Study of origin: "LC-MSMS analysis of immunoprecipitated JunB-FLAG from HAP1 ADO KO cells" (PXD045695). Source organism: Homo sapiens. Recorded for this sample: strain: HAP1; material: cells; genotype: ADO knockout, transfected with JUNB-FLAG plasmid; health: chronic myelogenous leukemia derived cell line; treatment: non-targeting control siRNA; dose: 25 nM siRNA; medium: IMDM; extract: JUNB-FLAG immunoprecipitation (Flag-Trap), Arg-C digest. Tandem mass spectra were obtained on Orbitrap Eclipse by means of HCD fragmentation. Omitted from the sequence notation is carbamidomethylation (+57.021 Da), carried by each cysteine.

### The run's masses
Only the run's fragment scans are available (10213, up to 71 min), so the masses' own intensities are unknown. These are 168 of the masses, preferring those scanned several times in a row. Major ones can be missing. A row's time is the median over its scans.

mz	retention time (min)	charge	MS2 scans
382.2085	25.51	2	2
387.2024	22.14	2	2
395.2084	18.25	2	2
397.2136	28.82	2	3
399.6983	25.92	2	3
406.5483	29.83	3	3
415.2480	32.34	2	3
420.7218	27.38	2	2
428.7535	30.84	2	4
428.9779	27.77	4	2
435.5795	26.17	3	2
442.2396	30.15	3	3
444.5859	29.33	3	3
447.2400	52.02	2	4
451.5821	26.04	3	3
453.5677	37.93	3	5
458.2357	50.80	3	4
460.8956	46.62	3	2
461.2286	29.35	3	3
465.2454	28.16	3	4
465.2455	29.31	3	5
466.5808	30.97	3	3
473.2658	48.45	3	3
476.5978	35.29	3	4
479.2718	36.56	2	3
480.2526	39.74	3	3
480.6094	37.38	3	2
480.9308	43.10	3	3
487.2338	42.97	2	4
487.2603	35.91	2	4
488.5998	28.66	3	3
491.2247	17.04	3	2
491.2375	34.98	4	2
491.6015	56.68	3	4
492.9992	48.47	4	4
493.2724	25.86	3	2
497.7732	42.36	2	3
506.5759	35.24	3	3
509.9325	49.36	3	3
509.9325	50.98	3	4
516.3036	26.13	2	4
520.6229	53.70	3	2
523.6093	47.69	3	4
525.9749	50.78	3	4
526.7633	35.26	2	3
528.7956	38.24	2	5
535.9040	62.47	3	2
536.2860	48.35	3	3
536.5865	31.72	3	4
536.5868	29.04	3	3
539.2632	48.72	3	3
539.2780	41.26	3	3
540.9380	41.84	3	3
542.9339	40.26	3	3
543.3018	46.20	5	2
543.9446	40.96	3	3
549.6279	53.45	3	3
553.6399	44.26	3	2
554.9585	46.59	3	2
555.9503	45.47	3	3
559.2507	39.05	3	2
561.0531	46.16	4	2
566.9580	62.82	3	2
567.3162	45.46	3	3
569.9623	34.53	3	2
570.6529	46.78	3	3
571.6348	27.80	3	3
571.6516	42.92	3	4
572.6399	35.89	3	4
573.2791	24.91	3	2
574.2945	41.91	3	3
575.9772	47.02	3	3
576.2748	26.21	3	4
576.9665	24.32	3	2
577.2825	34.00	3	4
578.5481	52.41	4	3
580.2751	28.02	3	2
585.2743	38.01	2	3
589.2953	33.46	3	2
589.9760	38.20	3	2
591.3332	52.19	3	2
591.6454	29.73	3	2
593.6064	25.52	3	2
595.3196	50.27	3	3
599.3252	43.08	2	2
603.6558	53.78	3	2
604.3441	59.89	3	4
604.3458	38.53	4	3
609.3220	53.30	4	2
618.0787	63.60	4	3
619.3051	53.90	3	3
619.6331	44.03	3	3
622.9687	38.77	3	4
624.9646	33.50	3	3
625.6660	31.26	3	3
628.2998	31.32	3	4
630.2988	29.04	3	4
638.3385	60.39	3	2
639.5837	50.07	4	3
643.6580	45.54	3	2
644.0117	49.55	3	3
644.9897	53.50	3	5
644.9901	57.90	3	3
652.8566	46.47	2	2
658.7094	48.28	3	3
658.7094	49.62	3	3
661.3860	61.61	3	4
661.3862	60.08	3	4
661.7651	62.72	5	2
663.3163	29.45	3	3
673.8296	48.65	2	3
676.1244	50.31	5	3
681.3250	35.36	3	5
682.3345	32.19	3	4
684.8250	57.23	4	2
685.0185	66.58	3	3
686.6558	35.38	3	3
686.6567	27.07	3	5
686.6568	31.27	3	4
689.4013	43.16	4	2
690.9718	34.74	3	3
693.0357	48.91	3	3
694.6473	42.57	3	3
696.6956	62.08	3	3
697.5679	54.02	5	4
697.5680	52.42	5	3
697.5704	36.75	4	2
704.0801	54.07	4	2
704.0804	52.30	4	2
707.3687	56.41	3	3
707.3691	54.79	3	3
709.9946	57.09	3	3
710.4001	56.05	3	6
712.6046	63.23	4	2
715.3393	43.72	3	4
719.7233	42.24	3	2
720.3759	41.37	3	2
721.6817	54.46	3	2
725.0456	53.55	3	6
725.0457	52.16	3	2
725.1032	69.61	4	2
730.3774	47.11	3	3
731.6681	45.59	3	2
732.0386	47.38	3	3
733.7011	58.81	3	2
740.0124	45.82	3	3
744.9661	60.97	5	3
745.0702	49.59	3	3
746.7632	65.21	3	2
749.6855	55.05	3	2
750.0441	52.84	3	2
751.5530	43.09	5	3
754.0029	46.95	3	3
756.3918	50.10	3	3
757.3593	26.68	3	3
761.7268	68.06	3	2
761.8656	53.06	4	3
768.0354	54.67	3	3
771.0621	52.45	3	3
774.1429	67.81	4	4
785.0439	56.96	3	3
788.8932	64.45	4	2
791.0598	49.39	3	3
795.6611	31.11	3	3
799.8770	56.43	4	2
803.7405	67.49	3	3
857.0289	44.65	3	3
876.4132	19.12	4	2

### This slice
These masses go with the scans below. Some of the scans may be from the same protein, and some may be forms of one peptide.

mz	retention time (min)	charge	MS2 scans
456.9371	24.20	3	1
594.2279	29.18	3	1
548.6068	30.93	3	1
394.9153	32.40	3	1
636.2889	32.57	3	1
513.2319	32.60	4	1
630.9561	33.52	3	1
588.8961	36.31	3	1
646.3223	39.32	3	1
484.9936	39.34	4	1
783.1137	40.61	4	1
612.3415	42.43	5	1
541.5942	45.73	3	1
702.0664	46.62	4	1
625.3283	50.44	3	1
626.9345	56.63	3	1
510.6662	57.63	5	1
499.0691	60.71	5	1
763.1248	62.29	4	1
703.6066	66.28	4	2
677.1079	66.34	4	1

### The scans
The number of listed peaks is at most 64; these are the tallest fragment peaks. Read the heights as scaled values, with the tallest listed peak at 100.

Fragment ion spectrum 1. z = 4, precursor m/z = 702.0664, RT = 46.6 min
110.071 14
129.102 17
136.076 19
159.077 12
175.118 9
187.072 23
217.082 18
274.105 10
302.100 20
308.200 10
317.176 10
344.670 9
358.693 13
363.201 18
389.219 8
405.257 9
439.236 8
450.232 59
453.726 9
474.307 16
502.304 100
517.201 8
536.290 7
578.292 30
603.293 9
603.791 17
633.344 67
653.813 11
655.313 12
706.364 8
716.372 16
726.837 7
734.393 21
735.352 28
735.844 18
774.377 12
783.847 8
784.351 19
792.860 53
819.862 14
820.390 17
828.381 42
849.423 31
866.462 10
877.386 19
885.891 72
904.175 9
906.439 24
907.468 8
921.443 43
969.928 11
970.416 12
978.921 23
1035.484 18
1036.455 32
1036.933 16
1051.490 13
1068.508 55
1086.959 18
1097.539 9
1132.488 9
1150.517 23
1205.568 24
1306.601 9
Likeliest peptide: PPPPIMTDGEDADYTHFTNQQSSTR [almost certain, 99%]
Annotation:
| m/z | ion |
|---|---|
| 175.118 | y(1) |
| 363.201 | y(3) |
| 450.232 | y(4) |
| 578.292 | y(5) |
| 820.390 | y(7) |
| 921.443 | y(8) |
| 1068.508 | y(9) |
| 1205.568 | y(10) |
| 603.293 | y(10)^2 |
| 1306.601 | y(11) |
| 653.813 | y(11)^2 |
| 735.352 | y(12)^2 |
| 792.860 | y(13)^2 |
| 828.381 | y(14)^2 |
| 885.891 | y(15)^2 |
| 978.921 | y(17)^2 |
| 1086.959 | y(19)^2 |
| 389.219 | b(4) |
| 502.304 | b(5) |
| 633.344 | b(6) |
| 734.393 | b(7) |
| 849.423 | b(8) |
| 906.439 | b(9) |
| 1035.484 | b(10) |
| 1150.517 | b(11) |
| 344.670 | y(6)-18^2 |
| 1051.490 | y(9)-17 |
| 726.837 | y(12)-17^2 |
| 783.847 | y(13)-18^2 |
| 784.351 | y(13)-17^2 |
| 819.862 | y(14)-17^2 |
| 877.386 | y(15)-17^2 |
| 969.928 | y(17)-18^2 |
| 970.416 | y(17)-17^2 |
| 716.372 | b(7)-18 |
| 1132.488 | b(11)-18 |
| 474.307 | a(5) |
| 159.077 | GE-28 internal |
| 187.072 | GE internal |
| 217.082 | TD internal |
| 274.105 | TDG internal |
| 302.100 | DGE internal |
| 308.200 | PPI internal |
| 439.236 | PPIM internal |
| 536.290 | PPPIM internal |
| 655.313 | PPIMTD internal |
| 110.071 | imm(H) |
| 136.076 | imm(Y) |

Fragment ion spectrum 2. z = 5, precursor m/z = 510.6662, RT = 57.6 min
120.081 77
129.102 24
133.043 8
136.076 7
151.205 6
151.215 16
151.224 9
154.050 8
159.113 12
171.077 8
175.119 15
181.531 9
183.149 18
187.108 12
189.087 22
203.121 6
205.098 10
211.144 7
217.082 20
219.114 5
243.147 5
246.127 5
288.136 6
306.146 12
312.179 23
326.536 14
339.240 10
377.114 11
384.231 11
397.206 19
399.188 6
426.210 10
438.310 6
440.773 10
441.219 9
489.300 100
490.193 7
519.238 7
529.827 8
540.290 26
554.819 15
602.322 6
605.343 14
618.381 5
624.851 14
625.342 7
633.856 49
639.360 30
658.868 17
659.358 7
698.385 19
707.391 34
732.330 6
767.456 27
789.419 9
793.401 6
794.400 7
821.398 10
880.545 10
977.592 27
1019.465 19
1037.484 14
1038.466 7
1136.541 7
Likeliest peptide: SECINKFASVFGTMPLKVVEHR [almost certain, 99%]
Annotation:
| m/z | ion |
|---|---|
| 175.119 | y(1) |
| 312.179 | y(2) |
| 441.219 | y(3) |
| 540.290 | y(4) |
| 639.360 | y(5) |
| 767.456 | y(6) |
| 384.231 | y(6)^2 |
| 880.545 | y(7) |
| 440.773 | y(7)^2 |
| 977.592 | y(8) |
| 489.300 | y(8)^2 |
| 326.536 | y(8)^3 |
| 554.819 | y(9)^2 |
| 605.343 | y(10)^2 |
| 633.856 | y(11)^2 |
| 707.391 | y(12)^2 |
| 217.082 | b(2) |
| 377.114 | b(3) |
| 490.193 | b(4) |
| 732.330 | b(6) |
| 1037.484 | b(9) |
| 519.238 | b(9)^2 |
| 1136.541 | b(10) |
| 624.851 | y(11)-18^2 |
| 625.342 | y(11)-17^2 |
| 698.385 | y(12)-18^2 |
| 1019.465 | b(9)-18 |
| 189.087 | a(2) |
| 159.113 | SV-28 internal |
| 183.149 | PL-28 internal |
| 187.108 | SV internal |
| 205.098 | FG internal |
| 211.144 | PL internal |
| 219.114 | FA internal |
| 243.147 | NK internal |
| 288.136 | FAS-18 internal |
| 306.146 | FAS internal |
| 339.240 | PLK internal |
| 438.310 | PLKV internal |
| 120.081 | imm(F) |
| 133.043 | imm(C(cam)) |

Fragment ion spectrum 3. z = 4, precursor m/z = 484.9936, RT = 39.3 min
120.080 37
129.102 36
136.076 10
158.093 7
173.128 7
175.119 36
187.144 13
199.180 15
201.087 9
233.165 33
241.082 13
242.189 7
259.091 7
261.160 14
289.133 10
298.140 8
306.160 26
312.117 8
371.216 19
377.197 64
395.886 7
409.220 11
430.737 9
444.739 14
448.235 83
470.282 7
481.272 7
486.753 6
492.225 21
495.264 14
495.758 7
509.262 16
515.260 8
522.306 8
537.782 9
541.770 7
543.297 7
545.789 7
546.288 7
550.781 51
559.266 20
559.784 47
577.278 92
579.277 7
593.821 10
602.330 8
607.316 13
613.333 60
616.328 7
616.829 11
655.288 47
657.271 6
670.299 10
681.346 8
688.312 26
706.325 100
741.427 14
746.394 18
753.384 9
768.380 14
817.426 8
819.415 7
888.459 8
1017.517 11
Likeliest peptide: RQGKFEAAETLEEAAMR [almost certain, 99%]
Annotation:
| m/z | ion |
|---|---|
| 175.119 | y(1) |
| 306.160 | y(2) |
| 377.197 | y(3) |
| 448.235 | y(4) |
| 577.278 | y(5) |
| 706.325 | y(6) |
| 819.415 | y(7) |
| 470.282 | b(4) |
| 746.394 | b(6) |
| 817.426 | b(7) |
| 409.220 | b(7)^2 |
| 888.459 | b(8) |
| 444.739 | b(8)^2 |
| 1017.517 | b(9) |
| 509.262 | b(9)^2 |
| 559.784 | b(10)^2 |
| 616.328 | b(11)^2 |
| 158.093 | y(1)-17 |
| 289.133 | y(2)-17 |
| 559.266 | y(5)-18 |
| 688.312 | y(6)-18 |
| 550.781 | b(10)-18^2 |
| 607.316 | b(11)-18^2 |
| 201.087 | EA internal |
| 241.082 | EE-18 internal |
| 259.091 | EE internal |
| 120.080 | imm(F) |
| 616.829 | b(11)^2 iso1 |

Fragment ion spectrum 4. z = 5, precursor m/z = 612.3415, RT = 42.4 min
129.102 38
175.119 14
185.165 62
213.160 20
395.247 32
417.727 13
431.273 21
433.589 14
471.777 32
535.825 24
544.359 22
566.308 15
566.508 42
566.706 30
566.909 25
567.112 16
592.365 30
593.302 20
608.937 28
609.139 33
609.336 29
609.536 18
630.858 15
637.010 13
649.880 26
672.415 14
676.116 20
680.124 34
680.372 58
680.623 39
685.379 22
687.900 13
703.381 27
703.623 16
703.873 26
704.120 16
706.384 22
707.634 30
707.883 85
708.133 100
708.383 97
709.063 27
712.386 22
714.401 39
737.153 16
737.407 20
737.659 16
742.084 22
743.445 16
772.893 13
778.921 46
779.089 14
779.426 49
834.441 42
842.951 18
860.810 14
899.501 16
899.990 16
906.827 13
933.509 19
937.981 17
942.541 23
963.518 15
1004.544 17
Likeliest peptide: LVQHDLQVAKQLQEEDLKAQAQLQKR [almost certain, 99%]
Annotation:
| m/z | ion |
|---|---|
| 175.119 | y(1) |
| 431.273 | y(3) |
| 544.359 | y(4) |
| 672.415 | y(5) |
| 743.445 | y(6) |
| 942.541 | y(8) |
| 471.777 | y(8)^2 |
| 535.825 | y(9)^2 |
| 592.365 | y(10)^2 |
| 395.247 | y(10)^3 |
| 649.880 | y(11)^2 |
| 433.589 | y(11)^3 |
| 714.401 | y(12)^2 |
| 778.921 | y(13)^2 |
| 842.951 | y(14)^2 |
| 899.501 | y(15)^2 |
| 963.518 | y(16)^2 |
| 685.379 | y(17)^3 |
| 709.063 | y(18)^3 |
| 742.084 | y(19)^3 |
| 860.810 | y(22)^3 |
| 213.160 | b(2) |
| 593.302 | b(5) |
| 706.384 | b(6) |
| 834.441 | b(7) |
| 417.727 | b(7)^2 |
| 933.509 | b(8) |
| 1004.544 | b(9) |
| 630.858 | b(11)^2 |
| 937.981 | b(16)^2 |
| 185.165 | a(2) |
| 608.937 | precursor-17^5 |
| 609.139 | precursor-17^5 iso1 |
| 609.336 | precursor-17^5 iso2 |
| 609.536 | precursor-17^5 iso3 |
| 779.426 | y(13)^2 iso1 |

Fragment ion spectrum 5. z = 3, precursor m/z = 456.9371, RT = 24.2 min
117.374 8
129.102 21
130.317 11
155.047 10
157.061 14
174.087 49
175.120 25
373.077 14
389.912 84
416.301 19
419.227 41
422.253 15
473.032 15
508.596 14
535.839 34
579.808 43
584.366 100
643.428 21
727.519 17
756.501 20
Likeliest peptide: NSPGEKINLLKR [almost certain, 99%]
Annotation:
| m/z | ion |
|---|---|
| 175.120 | y(1) |
| 416.301 | y(3) |
| 643.428 | y(5) |
| 535.839 | y(9)^2 |
| 584.366 | y(10)^2 |
| 389.912 | y(10)^3 |
| 174.087 | a(2) |

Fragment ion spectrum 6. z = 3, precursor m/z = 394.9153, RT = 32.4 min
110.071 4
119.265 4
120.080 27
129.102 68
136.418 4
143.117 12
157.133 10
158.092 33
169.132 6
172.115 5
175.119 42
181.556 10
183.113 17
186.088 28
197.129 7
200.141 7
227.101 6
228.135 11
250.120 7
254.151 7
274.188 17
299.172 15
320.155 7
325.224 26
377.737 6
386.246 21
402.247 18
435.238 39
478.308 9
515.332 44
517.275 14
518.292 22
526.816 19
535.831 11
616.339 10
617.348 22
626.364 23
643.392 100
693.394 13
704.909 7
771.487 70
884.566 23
Likeliest peptide: INALKQLQVR [almost certain, 99%]
Annotation:
| m/z | ion |
|---|---|
| 175.119 | y(1) |
| 274.188 | y(2) |
| 402.247 | y(3) |
| 515.332 | y(4) |
| 643.392 | y(5) |
| 771.487 | y(6) |
| 386.246 | y(6)^2 |
| 884.566 | y(7) |
| 478.308 | y(8)^2 |
| 228.135 | b(2) |
| 299.172 | b(3) |
| 158.092 | y(1)-17 |
| 626.364 | y(5)-17 |
| 377.737 | y(6)-17^2 |
| 526.816 | y(9)-17^2 |
| 200.141 | a(2) |
| 186.088 | NA internal |

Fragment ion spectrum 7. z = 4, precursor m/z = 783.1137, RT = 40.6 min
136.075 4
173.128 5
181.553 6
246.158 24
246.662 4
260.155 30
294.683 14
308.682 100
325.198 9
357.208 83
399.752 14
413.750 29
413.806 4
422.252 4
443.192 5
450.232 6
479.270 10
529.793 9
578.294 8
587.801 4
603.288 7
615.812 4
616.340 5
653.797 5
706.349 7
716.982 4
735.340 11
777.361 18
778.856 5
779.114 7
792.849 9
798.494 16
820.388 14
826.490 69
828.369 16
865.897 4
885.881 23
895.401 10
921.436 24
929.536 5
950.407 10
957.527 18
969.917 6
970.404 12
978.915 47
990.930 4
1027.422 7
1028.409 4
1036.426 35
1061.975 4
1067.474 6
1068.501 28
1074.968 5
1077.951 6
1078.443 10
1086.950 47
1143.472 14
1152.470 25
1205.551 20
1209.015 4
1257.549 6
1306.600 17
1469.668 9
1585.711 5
Relative to scan 1, this peptide measures about 324.19 Da heavier. The peaks in common include that scan's y(10)^2, y(11), y(12)^2, y(13)^2, y(14)^2, y(15)^2, y(17)^2 and y(19)^2. Moved by the same mass: scan 1's b(5) to 826.490 (b(8) here), b(6) to 957.527 (b(9) here).
Likeliest peptide: PARPPPPIMTDGEDADYTHFTNQQSSTR [almost certain, 99%]
Annotation:
| m/z | ion |
|---|---|
| 450.232 | y(4) |
| 578.294 | y(5) |
| 706.349 | y(6) |
| 820.388 | y(7) |
| 921.436 | y(8) |
| 1068.501 | y(9) |
| 1205.551 | y(10) |
| 603.288 | y(10)^2 |
| 1306.600 | y(11) |
| 1469.668 | y(12) |
| 735.340 | y(12)^2 |
| 792.849 | y(13)^2 |
| 828.369 | y(14)^2 |
| 885.881 | y(15)^2 |
| 950.407 | y(16)^2 |
| 978.915 | y(17)^2 |
| 1036.426 | y(18)^2 |
| 1086.950 | y(19)^2 |
| 1152.470 | y(20)^2 |
| 1209.015 | y(21)^2 |
| 1257.549 | y(22)^2 |
| 325.198 | b(3) |
| 422.252 | b(4) |
| 260.155 | b(5)^2 |
| 308.682 | b(6)^2 |
| 357.208 | b(7)^2 |
| 826.490 | b(8) |
| 413.750 | b(8)^2 |
| 957.527 | b(9) |
| 479.270 | b(9)^2 |
| 529.793 | b(10)^2 |
| 615.812 | b(12)^2 |
| 969.917 | y(17)-18^2 |
| 970.404 | y(17)-17^2 |
| 1027.422 | y(18)-18^2 |
| 1077.951 | y(19)-18^2 |
| 1078.443 | y(19)-17^2 |
| 1143.472 | y(20)-18^2 |
| 798.494 | a(8) |
| 929.536 | a(9) |
| 778.856 | precursor-17^4 |
| 136.075 | imm(Y) |

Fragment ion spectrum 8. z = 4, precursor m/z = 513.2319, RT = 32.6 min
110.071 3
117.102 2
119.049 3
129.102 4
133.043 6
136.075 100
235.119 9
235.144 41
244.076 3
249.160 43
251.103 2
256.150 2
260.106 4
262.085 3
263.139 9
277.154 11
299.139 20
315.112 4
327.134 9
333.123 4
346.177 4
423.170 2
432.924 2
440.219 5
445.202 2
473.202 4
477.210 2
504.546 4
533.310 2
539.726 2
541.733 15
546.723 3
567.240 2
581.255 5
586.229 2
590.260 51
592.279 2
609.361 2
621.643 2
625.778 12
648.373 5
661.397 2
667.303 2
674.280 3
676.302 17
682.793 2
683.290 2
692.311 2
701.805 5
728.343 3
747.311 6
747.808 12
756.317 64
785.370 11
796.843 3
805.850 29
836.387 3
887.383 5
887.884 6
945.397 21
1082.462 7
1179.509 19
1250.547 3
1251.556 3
Likeliest peptide: LYYVCTAPHCGHRWTE [almost certain, 99%]
Annotation:
| m/z | ion |
|---|---|
| 728.343 | y(5) |
| 785.370 | y(6) |
| 945.397 | y(7) |
| 473.202 | y(7)^2 |
| 1082.462 | y(8) |
| 541.733 | y(8)^2 |
| 1179.509 | y(9) |
| 590.260 | y(9)^2 |
| 1250.547 | y(10) |
| 625.778 | y(10)^2 |
| 676.302 | y(11)^2 |
| 756.317 | y(12)^2 |
| 504.546 | y(12)^3 |
| 805.850 | y(13)^2 |
| 887.383 | y(14)^2 |
| 277.154 | b(2) |
| 440.219 | b(3) |
| 581.255 | y(9)-18^2 |
| 667.303 | y(11)-18^2 |
| 747.311 | y(12)-18^2 |
| 747.808 | y(12)-17^2 |
| 796.843 | y(13)-18^2 |
| 249.160 | a(2) |
| 235.119 | PH internal |
| 235.144 | YV-28 internal |
| 244.076 | CT-18 internal |
| 260.106 | VC internal |
| 262.085 | CT internal |
| 263.139 | YV internal |
| 299.139 | YY-28 internal |
| 315.112 | CTA-18 internal |
| 327.134 | YY internal |
| 333.123 | CTA internal |
| 423.170 | YVC internal |
| 586.229 | YYVC internal |
| 110.071 | imm(H) |
| 133.043 | imm(C(cam)) |
| 136.075 | imm(Y) |
| 887.884 | y(14)^2 iso1 |
| 1251.556 | y(10) iso1 |

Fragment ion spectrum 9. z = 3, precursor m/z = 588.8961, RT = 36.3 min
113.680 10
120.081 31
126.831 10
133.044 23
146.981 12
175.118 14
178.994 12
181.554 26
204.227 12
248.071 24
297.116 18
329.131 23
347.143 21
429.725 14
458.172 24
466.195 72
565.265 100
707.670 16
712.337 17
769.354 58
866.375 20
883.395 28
Likeliest peptide: CSVCSCQNGFVMCR [almost certain, 99%]
Annotation:
| m/z | ion |
|---|---|
| 175.118 | y(1) |
| 466.195 | y(3) |
| 565.265 | y(4) |
| 712.337 | y(5) |
| 769.354 | y(6) |
| 883.395 | y(7) |
| 248.071 | b(2) |
| 347.143 | b(3) |
| 866.375 | y(7)-17 |
| 329.131 | b(3)-18 |
| 133.044 | a(1) |
| 120.081 | imm(F) |

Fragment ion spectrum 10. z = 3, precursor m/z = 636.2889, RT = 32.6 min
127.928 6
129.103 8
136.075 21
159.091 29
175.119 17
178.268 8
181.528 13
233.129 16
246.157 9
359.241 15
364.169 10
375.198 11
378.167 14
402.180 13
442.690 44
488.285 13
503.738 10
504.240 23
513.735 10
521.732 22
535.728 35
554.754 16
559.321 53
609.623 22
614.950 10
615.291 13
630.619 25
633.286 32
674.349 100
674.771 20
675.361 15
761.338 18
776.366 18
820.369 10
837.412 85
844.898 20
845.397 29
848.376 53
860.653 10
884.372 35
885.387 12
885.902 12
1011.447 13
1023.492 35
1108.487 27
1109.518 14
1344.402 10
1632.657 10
Likeliest peptide: M[+15.9949]AHRDQEWYDAEIAR [almost certain, 99%]
Annotation:
| m/z | ion |
|---|---|
| 175.119 | y(1) |
| 246.157 | y(2) |
| 359.241 | y(3) |
| 488.285 | y(4) |
| 559.321 | y(5) |
| 674.349 | y(6) |
| 837.412 | y(7) |
| 1023.492 | y(8) |
| 776.366 | y(12)^2 |
| 844.898 | y(13)^2 |
| 378.167 | b(6)^2 |
| 884.372 | b(7) |
| 442.690 | b(7)^2 |
| 535.728 | b(8)^2 |
| 674.771 | b(10)^2 |
| 503.738 | y(8)-17^2 |
| 820.369 | b(7)-64 |
| 630.619 | precursor-17^3 |
| 136.075 | imm(Y) |
| 159.091 | imm(W) |
| 845.397 | y(13)^2 iso1 |
Apparently also in the isolation window: LKQLSVEPYSQEEAER, 3+, precursor 635.99. Ions: y(3) 375.198, y(4) 504.240, y(5) 633.286, y(7) 848.376, y(8) 1011.447, y(9) 1108.487

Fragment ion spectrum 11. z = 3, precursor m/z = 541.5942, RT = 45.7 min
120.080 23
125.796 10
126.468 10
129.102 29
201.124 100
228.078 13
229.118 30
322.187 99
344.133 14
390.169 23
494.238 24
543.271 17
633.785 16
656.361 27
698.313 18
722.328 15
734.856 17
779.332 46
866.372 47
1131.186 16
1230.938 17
Likeliest peptide: not identified

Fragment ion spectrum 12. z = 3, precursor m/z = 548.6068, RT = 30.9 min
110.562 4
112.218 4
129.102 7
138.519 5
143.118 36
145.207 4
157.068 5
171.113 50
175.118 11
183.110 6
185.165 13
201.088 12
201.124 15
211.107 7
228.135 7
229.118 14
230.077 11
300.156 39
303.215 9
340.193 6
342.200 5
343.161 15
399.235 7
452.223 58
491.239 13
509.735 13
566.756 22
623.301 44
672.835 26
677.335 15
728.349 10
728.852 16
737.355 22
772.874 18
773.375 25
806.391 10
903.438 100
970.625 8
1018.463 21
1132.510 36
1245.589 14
Likeliest peptide: VAEVLNDPENMEKR [almost certain, 99%]
Annotation:
| m/z | ion |
|---|---|
| 175.118 | y(1) |
| 303.215 | y(2) |
| 677.335 | y(5) |
| 806.391 | y(6) |
| 903.438 | y(7) |
| 452.223 | y(7)^2 |
| 1018.463 | y(8) |
| 509.735 | y(8)^2 |
| 1132.510 | y(9) |
| 566.756 | y(9)^2 |
| 1245.589 | y(10) |
| 623.301 | y(10)^2 |
| 672.835 | y(11)^2 |
| 737.355 | y(12)^2 |
| 772.874 | y(13)^2 |
| 171.113 | b(2) |
| 300.156 | b(3) |
| 728.349 | y(12)-18^2 |
| 728.852 | y(12)-17^2 |
| 143.118 | a(2) |
| 201.088 | AE internal |
| 201.124 | EV-28 internal |
| 211.107 | EV-18 internal |
| 228.135 | LN internal |
| 229.118 | EV internal |
| 230.077 | ND internal |
| 342.200 | EVL internal |
| 343.161 | LND internal |
| 773.375 | y(13)^2 iso1 |

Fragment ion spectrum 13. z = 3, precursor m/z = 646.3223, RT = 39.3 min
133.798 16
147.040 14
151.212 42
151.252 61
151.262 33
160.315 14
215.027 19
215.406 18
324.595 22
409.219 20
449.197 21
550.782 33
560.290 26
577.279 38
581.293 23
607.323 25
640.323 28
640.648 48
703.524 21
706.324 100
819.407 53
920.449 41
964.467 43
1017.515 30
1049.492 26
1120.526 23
The same neutral mass as scan 3, in a different charge state and at about the same time. Shared peaks include scan 3's b(7)^2, b(9), y(5), y(6) and y(7).
Likeliest peptide: RQGKFEAAETLEEAAMR [highly likely, 90%]
Annotation:
| m/z | ion |
|---|---|
| 577.279 | y(5) |
| 706.324 | y(6) |
| 819.407 | y(7) |
| 920.449 | y(8) |
| 1049.492 | y(9) |
| 1120.526 | y(10) |
| 409.219 | b(7)^2 |
| 1017.515 | b(9) |
| 550.782 | b(10)-18^2 |
| 607.323 | b(11)-18^2 |
| 640.323 | precursor-18^3 |
| 640.648 | precursor-17^3 |

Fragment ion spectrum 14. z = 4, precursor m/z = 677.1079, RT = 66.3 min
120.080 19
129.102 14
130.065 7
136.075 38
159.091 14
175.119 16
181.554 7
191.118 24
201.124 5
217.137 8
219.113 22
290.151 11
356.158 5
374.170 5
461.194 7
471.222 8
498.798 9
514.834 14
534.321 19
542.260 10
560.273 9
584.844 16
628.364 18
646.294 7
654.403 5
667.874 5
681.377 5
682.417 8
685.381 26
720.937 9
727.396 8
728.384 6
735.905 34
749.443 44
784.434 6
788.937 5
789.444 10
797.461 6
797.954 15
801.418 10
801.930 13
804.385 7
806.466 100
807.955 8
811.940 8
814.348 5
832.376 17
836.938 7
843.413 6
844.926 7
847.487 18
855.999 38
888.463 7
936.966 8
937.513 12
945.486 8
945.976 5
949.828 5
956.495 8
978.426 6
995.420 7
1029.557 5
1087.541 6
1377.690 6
Likeliest peptide: QMGVTEWYVNGSPIDTLREILKR [highly likely, 90%]
Annotation:
| m/z | ion |
|---|---|
| 175.119 | y(1) |
| 514.834 | y(8)^2 |
| 720.937 | y(12)^2 |
| 749.443 | y(13)^2 |
| 806.466 | y(14)^2 |
| 855.999 | y(15)^2 |
| 937.513 | y(16)^2 |
| 646.294 | b(6) |
| 832.376 | b(7) |
| 995.420 | b(8) |
| 797.461 | y(14)-18^2 |
| 797.954 | y(14)-17^2 |
| 847.487 | y(15)-17^2 |
| 814.348 | b(7)-18 |
| 201.124 | VT internal |
| 356.158 | NGSP internal |
| 136.075 | imm(Y) |
| 159.091 | imm(W) |

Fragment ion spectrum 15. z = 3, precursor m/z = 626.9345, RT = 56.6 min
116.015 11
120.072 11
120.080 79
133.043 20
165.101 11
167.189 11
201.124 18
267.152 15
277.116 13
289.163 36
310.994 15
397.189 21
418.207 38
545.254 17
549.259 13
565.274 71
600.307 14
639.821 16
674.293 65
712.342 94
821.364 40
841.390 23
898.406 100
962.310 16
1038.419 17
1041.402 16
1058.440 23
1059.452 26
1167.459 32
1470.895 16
Likeliest peptide: DIRCEFCGEFFENR [almost certain, 99%]
Annotation:
| m/z | ion |
|---|---|
| 289.163 | y(2) |
| 418.207 | y(3) |
| 565.274 | y(4) |
| 712.342 | y(5) |
| 841.390 | y(6) |
| 898.406 | y(7) |
| 1058.440 | y(8) |
| 545.254 | b(4) |
| 674.293 | b(5) |
| 821.364 | b(6) |
| 1038.419 | b(8) |
| 1167.459 | b(9) |
| 1041.402 | y(8)-17 |
| 201.124 | a(2) |
| 120.080 | imm(F) |
| 133.043 | imm(C(cam)) |
| 1059.452 | y(8) iso1 |

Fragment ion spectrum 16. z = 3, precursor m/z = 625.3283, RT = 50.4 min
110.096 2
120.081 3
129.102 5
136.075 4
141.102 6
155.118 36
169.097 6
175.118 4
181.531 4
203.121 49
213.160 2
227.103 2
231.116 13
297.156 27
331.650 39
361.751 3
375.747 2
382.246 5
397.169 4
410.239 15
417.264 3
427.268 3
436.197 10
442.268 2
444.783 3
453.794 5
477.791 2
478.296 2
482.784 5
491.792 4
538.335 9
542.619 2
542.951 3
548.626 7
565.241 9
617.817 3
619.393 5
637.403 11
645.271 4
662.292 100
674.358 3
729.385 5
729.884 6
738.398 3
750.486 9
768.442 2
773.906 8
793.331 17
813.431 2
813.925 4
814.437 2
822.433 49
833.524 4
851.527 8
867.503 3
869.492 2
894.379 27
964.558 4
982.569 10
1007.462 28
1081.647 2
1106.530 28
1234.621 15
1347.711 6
Likeliest peptide: VMPAQLKVLTMPETCR [almost certain, 99%]
Annotation:
| m/z | ion |
|---|---|
| 175.118 | y(1) |
| 436.197 | y(3) |
| 565.241 | y(4) |
| 662.292 | y(5) |
| 331.650 | y(5)^2 |
| 793.331 | y(6) |
| 397.169 | y(6)^2 |
| 894.379 | y(7) |
| 1007.462 | y(8) |
| 1106.530 | y(9) |
| 1234.621 | y(10) |
| 617.817 | y(10)^2 |
| 1347.711 | y(11) |
| 674.358 | y(11)^2 |
| 773.906 | y(13)^2 |
| 822.433 | y(14)^2 |
| 548.626 | y(14)^3 |
| 231.116 | b(2) |
| 768.442 | b(7) |
| 867.503 | b(8) |
| 1081.647 | b(10) |
| 645.271 | y(5)-17 |
| 729.385 | y(12)-18^2 |
| 813.431 | y(14)-18^2 |
| 813.925 | y(14)-17^2 |
| 203.121 | a(2) |
| 141.102 | PA-28 internal |
| 169.097 | PA internal |
| 213.160 | VL internal |
| 227.103 | PE internal |
| 297.156 | PAQ internal |
| 410.239 | PAQL internal |
| 538.335 | PAQLK internal |
| 637.403 | PAQLKV internal |
| 729.884 | y(12)-18^2 iso1 |

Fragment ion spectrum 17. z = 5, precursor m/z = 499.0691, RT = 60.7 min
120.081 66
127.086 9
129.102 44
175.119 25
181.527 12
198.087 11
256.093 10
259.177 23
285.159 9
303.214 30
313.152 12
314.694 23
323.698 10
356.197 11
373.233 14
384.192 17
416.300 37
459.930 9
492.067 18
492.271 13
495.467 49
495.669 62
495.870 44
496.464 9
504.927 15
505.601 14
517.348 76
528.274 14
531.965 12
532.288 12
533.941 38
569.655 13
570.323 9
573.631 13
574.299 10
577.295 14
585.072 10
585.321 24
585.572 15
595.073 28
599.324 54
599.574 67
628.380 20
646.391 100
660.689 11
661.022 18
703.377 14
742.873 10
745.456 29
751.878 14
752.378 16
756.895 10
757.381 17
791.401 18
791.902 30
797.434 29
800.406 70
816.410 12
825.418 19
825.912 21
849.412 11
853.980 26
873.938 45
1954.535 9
Likeliest peptide: PGSAAKGSELSERIESFVETLKR [almost certain, 99%]
Annotation:
| m/z | ion |
|---|---|
| 175.119 | y(1) |
| 303.214 | y(2) |
| 416.300 | y(3) |
| 517.348 | y(4) |
| 259.177 | y(4)^2 |
| 646.391 | y(5) |
| 323.698 | y(5)^2 |
| 745.456 | y(6) |
| 373.233 | y(6)^2 |
| 459.930 | y(11)^3 |
| 797.434 | y(13)^2 |
| 531.965 | y(13)^3 |
| 853.980 | y(14)^2 |
| 569.655 | y(14)^3 |
| 660.689 | y(17)^3 |
| 703.377 | y(18)^3 |
| 313.152 | b(4) |
| 384.192 | b(5) |
| 285.159 | b(7)^2 |
| 756.895 | b(15)^2 |
| 504.927 | b(15)^3 |
| 800.406 | b(16)^2 |
| 533.941 | b(16)^3 |
| 873.938 | b(17)^2 |
| 628.380 | y(5)-18 |
| 314.694 | y(5)-18^2 |
| 791.401 | b(16)-18^2 |
| 791.902 | b(16)-17^2 |
| 127.086 | a(2) |
| 356.197 | a(5) |
| 495.467 | precursor-18^5 |
| 495.669 | precursor-17^5 |
| 120.081 | imm(F) |
| 495.870 | precursor-17^5 iso1 |
| 661.022 | y(17)^3 iso1 |

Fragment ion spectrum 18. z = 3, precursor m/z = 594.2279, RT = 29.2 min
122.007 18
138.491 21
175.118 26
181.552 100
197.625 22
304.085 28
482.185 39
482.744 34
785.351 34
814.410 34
Relative to scan 9, the neutral mass is about 16.00 Da heavier. Shared peaks include that scan's y(1). Moved by the same mass: that scan's y(3) to 482.185, y(6) to 785.351.
Likeliest peptide: CSVCSCQNGFVM[+15.9949]CR [about even, 60%]; something unlisted [about even, 40%]
Annotation:
| m/z | ion |
|---|---|
| 175.118 | y(1) |
| 482.185 | y(3) |
| 785.351 | y(6) |

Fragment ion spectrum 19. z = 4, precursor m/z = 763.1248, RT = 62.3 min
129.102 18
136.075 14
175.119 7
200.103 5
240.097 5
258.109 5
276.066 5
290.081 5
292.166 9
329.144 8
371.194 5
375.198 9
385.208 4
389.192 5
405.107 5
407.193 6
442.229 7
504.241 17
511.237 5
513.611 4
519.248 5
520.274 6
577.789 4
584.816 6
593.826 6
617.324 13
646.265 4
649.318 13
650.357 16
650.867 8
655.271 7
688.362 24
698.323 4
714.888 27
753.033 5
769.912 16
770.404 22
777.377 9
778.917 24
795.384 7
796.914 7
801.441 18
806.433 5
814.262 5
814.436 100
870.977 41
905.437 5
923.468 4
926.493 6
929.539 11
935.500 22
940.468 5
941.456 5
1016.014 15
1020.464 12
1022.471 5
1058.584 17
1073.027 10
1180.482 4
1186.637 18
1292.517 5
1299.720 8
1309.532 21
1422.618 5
Likeliest peptide: YKDLEQQDCEIAQEIQEKLAIEAER [almost certain, 98%]
Annotation:
| m/z | ion |
|---|---|
| 175.119 | y(1) |
| 375.198 | y(3) |
| 504.241 | y(4) |
| 617.324 | y(5) |
| 688.362 | y(6) |
| 801.441 | y(7) |
| 929.539 | y(8) |
| 1058.584 | y(9) |
| 1186.637 | y(10) |
| 593.826 | y(10)^2 |
| 1299.720 | y(11) |
| 714.888 | y(12)^2 |
| 778.917 | y(13)^2 |
| 814.436 | y(14)^2 |
| 870.977 | y(15)^2 |
| 935.500 | y(16)^2 |
| 1073.027 | y(18)^2 |
| 292.166 | b(2) |
| 407.193 | b(3) |
| 520.274 | b(4) |
| 649.318 | b(5) |
| 777.377 | b(6) |
| 389.192 | b(6)^2 |
| 905.437 | b(7) |
| 1020.464 | b(8) |
| 1309.532 | b(10) |
| 655.271 | b(10)^2 |
| 1422.618 | b(11) |
| 584.816 | y(10)-18^2 |
| 769.912 | y(13)-18^2 |
| 770.404 | y(13)-17^2 |
| 926.493 | y(16)-18^2 |
| 1292.517 | b(10)-17 |
| 646.265 | b(10)-18^2 |
| 200.103 | AQ internal |
| 240.097 | EQ-18 internal |
| 258.109 | EQ internal |
| 276.066 | DC internal |
| 290.081 | CE internal |
| 329.144 | AQE internal |
| 371.194 | LEQ internal |
| 385.208 | AIEA internal |
| 405.107 | DCE internal |
| 442.229 | EIAQ internal |
| 136.075 | imm(Y) |

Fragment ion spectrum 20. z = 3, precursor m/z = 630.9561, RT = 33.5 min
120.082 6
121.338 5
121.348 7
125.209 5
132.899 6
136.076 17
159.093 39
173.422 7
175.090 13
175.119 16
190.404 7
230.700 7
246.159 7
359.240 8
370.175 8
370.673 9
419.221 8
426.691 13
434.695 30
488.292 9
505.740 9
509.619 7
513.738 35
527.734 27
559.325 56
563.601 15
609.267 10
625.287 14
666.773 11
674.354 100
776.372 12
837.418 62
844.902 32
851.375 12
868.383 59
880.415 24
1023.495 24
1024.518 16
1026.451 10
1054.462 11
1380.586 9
Compared with scan 10, this peptide measures about 16.00 Da lighter. Recurring here: that scan's y(3), y(4), y(5), y(6), y(7), y(8), y(12)^2 and y(13)^2. Moved by the same mass, divided by the ion's charge: scan 10's b(6)^2 to 370.175, b(7) to 868.383, b(7)^2 to 434.695, b(8)^2 to 527.734, b(10)^2 to 666.773.
Likeliest peptide: MAHRDQEWYDAEIAR [almost certain, 99%]
Annotation:
| m/z | ion |
|---|---|
| 175.119 | y(1) |
| 246.159 | y(2) |
| 359.240 | y(3) |
| 488.292 | y(4) |
| 559.325 | y(5) |
| 674.354 | y(6) |
| 837.418 | y(7) |
| 1023.495 | y(8) |
| 776.372 | y(12)^2 |
| 844.902 | y(13)^2 |
| 563.601 | y(13)^3 |
| 880.415 | y(14)^2 |
| 370.175 | b(6)^2 |
| 868.383 | b(7) |
| 434.695 | b(7)^2 |
| 1054.462 | b(8) |
| 527.734 | b(8)^2 |
| 609.267 | b(9)^2 |
| 666.773 | b(10)^2 |
| 175.090 | a(2) |
| 625.287 | precursor-17^3 |
| 136.076 | imm(Y) |
| 159.093 | imm(W) |

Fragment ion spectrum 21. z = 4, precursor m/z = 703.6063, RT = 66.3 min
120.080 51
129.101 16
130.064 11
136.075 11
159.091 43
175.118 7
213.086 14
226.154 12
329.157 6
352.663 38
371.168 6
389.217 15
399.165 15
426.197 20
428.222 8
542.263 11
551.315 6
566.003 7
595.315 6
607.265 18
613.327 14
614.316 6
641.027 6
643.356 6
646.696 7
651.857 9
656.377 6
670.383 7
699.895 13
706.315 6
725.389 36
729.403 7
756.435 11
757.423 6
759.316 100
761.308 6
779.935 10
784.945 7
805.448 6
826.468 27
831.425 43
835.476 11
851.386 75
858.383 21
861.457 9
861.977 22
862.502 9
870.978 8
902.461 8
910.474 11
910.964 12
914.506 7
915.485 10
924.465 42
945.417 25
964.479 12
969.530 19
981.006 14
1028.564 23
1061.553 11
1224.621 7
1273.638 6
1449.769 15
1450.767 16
Likeliest peptide: unassigned

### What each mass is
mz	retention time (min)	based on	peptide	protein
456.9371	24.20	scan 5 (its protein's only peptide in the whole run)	NSPGEKINLLKR	PRKRA (rests on one peptide)
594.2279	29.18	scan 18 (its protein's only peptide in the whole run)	CSVCSCQNGFVM[+15.9949]CR (uncertain)	NELL2, if the peptide is right (rests on one peptide)
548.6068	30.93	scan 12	VAEVLNDPENMEKR	KLC1
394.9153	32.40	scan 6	INALKQLQVR	NAP1L4
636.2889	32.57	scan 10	M[+15.9949]AHRDQEWYDAEIAR	CCDC50
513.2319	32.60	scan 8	LYYVCTAPHCGHRWTE	POLR2I
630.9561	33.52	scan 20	MAHRDQEWYDAEIAR	CCDC50
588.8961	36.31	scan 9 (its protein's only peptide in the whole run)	CSVCSCQNGFVMCR	NELL2 (rests on one peptide)
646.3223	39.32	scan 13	RQGKFEAAETLEEAAMR	KLC1
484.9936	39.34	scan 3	RQGKFEAAETLEEAAMR	KLC1
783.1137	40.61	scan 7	PARPPPPIMTDGEDADYTHFTNQQSSTR	CCDC50
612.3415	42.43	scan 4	LVQHDLQVAKQLQEEDLKAQAQLQKR	CCDC50
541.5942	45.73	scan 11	not assigned	-
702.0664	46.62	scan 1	PPPPIMTDGEDADYTHFTNQQSSTR	CCDC50
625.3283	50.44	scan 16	VMPAQLKVLTMPETCR	PSMD1
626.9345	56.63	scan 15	DIRCEFCGEFFENR	WIZ
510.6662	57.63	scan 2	SECINKFASVFGTMPLKVVEHR	EXT2
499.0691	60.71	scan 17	PGSAAKGSELSERIESFVETLKR	EIF2B2
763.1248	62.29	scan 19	YKDLEQQDCEIAQEIQEKLAIEAER	CCDC50
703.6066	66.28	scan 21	not assigned	-
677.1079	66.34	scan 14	QMGVTEWYVNGSPIDTLREILKR	WIZ

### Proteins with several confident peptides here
- Scans 1, 4, 7, 10, 19 and 20: 5 peptides of Coiled-coil domain-containing protein 50 (CCDC50, Q8IVM0). These scans cover residues 51-101, 166-180 and 263-290 of its 306 residues.
- Scans 3, 12 and 13: 2 peptides of Kinesin light chain 1 (KLC1, Q07866). These scans cover residues 476-492 and 506-519 of its 573 residues.
- Scans 14 and 15: 2 peptides of Protein Wiz (WIZ, O95785). These scans cover residues 1042-1055 and 1068-1090 of its 1651 residues.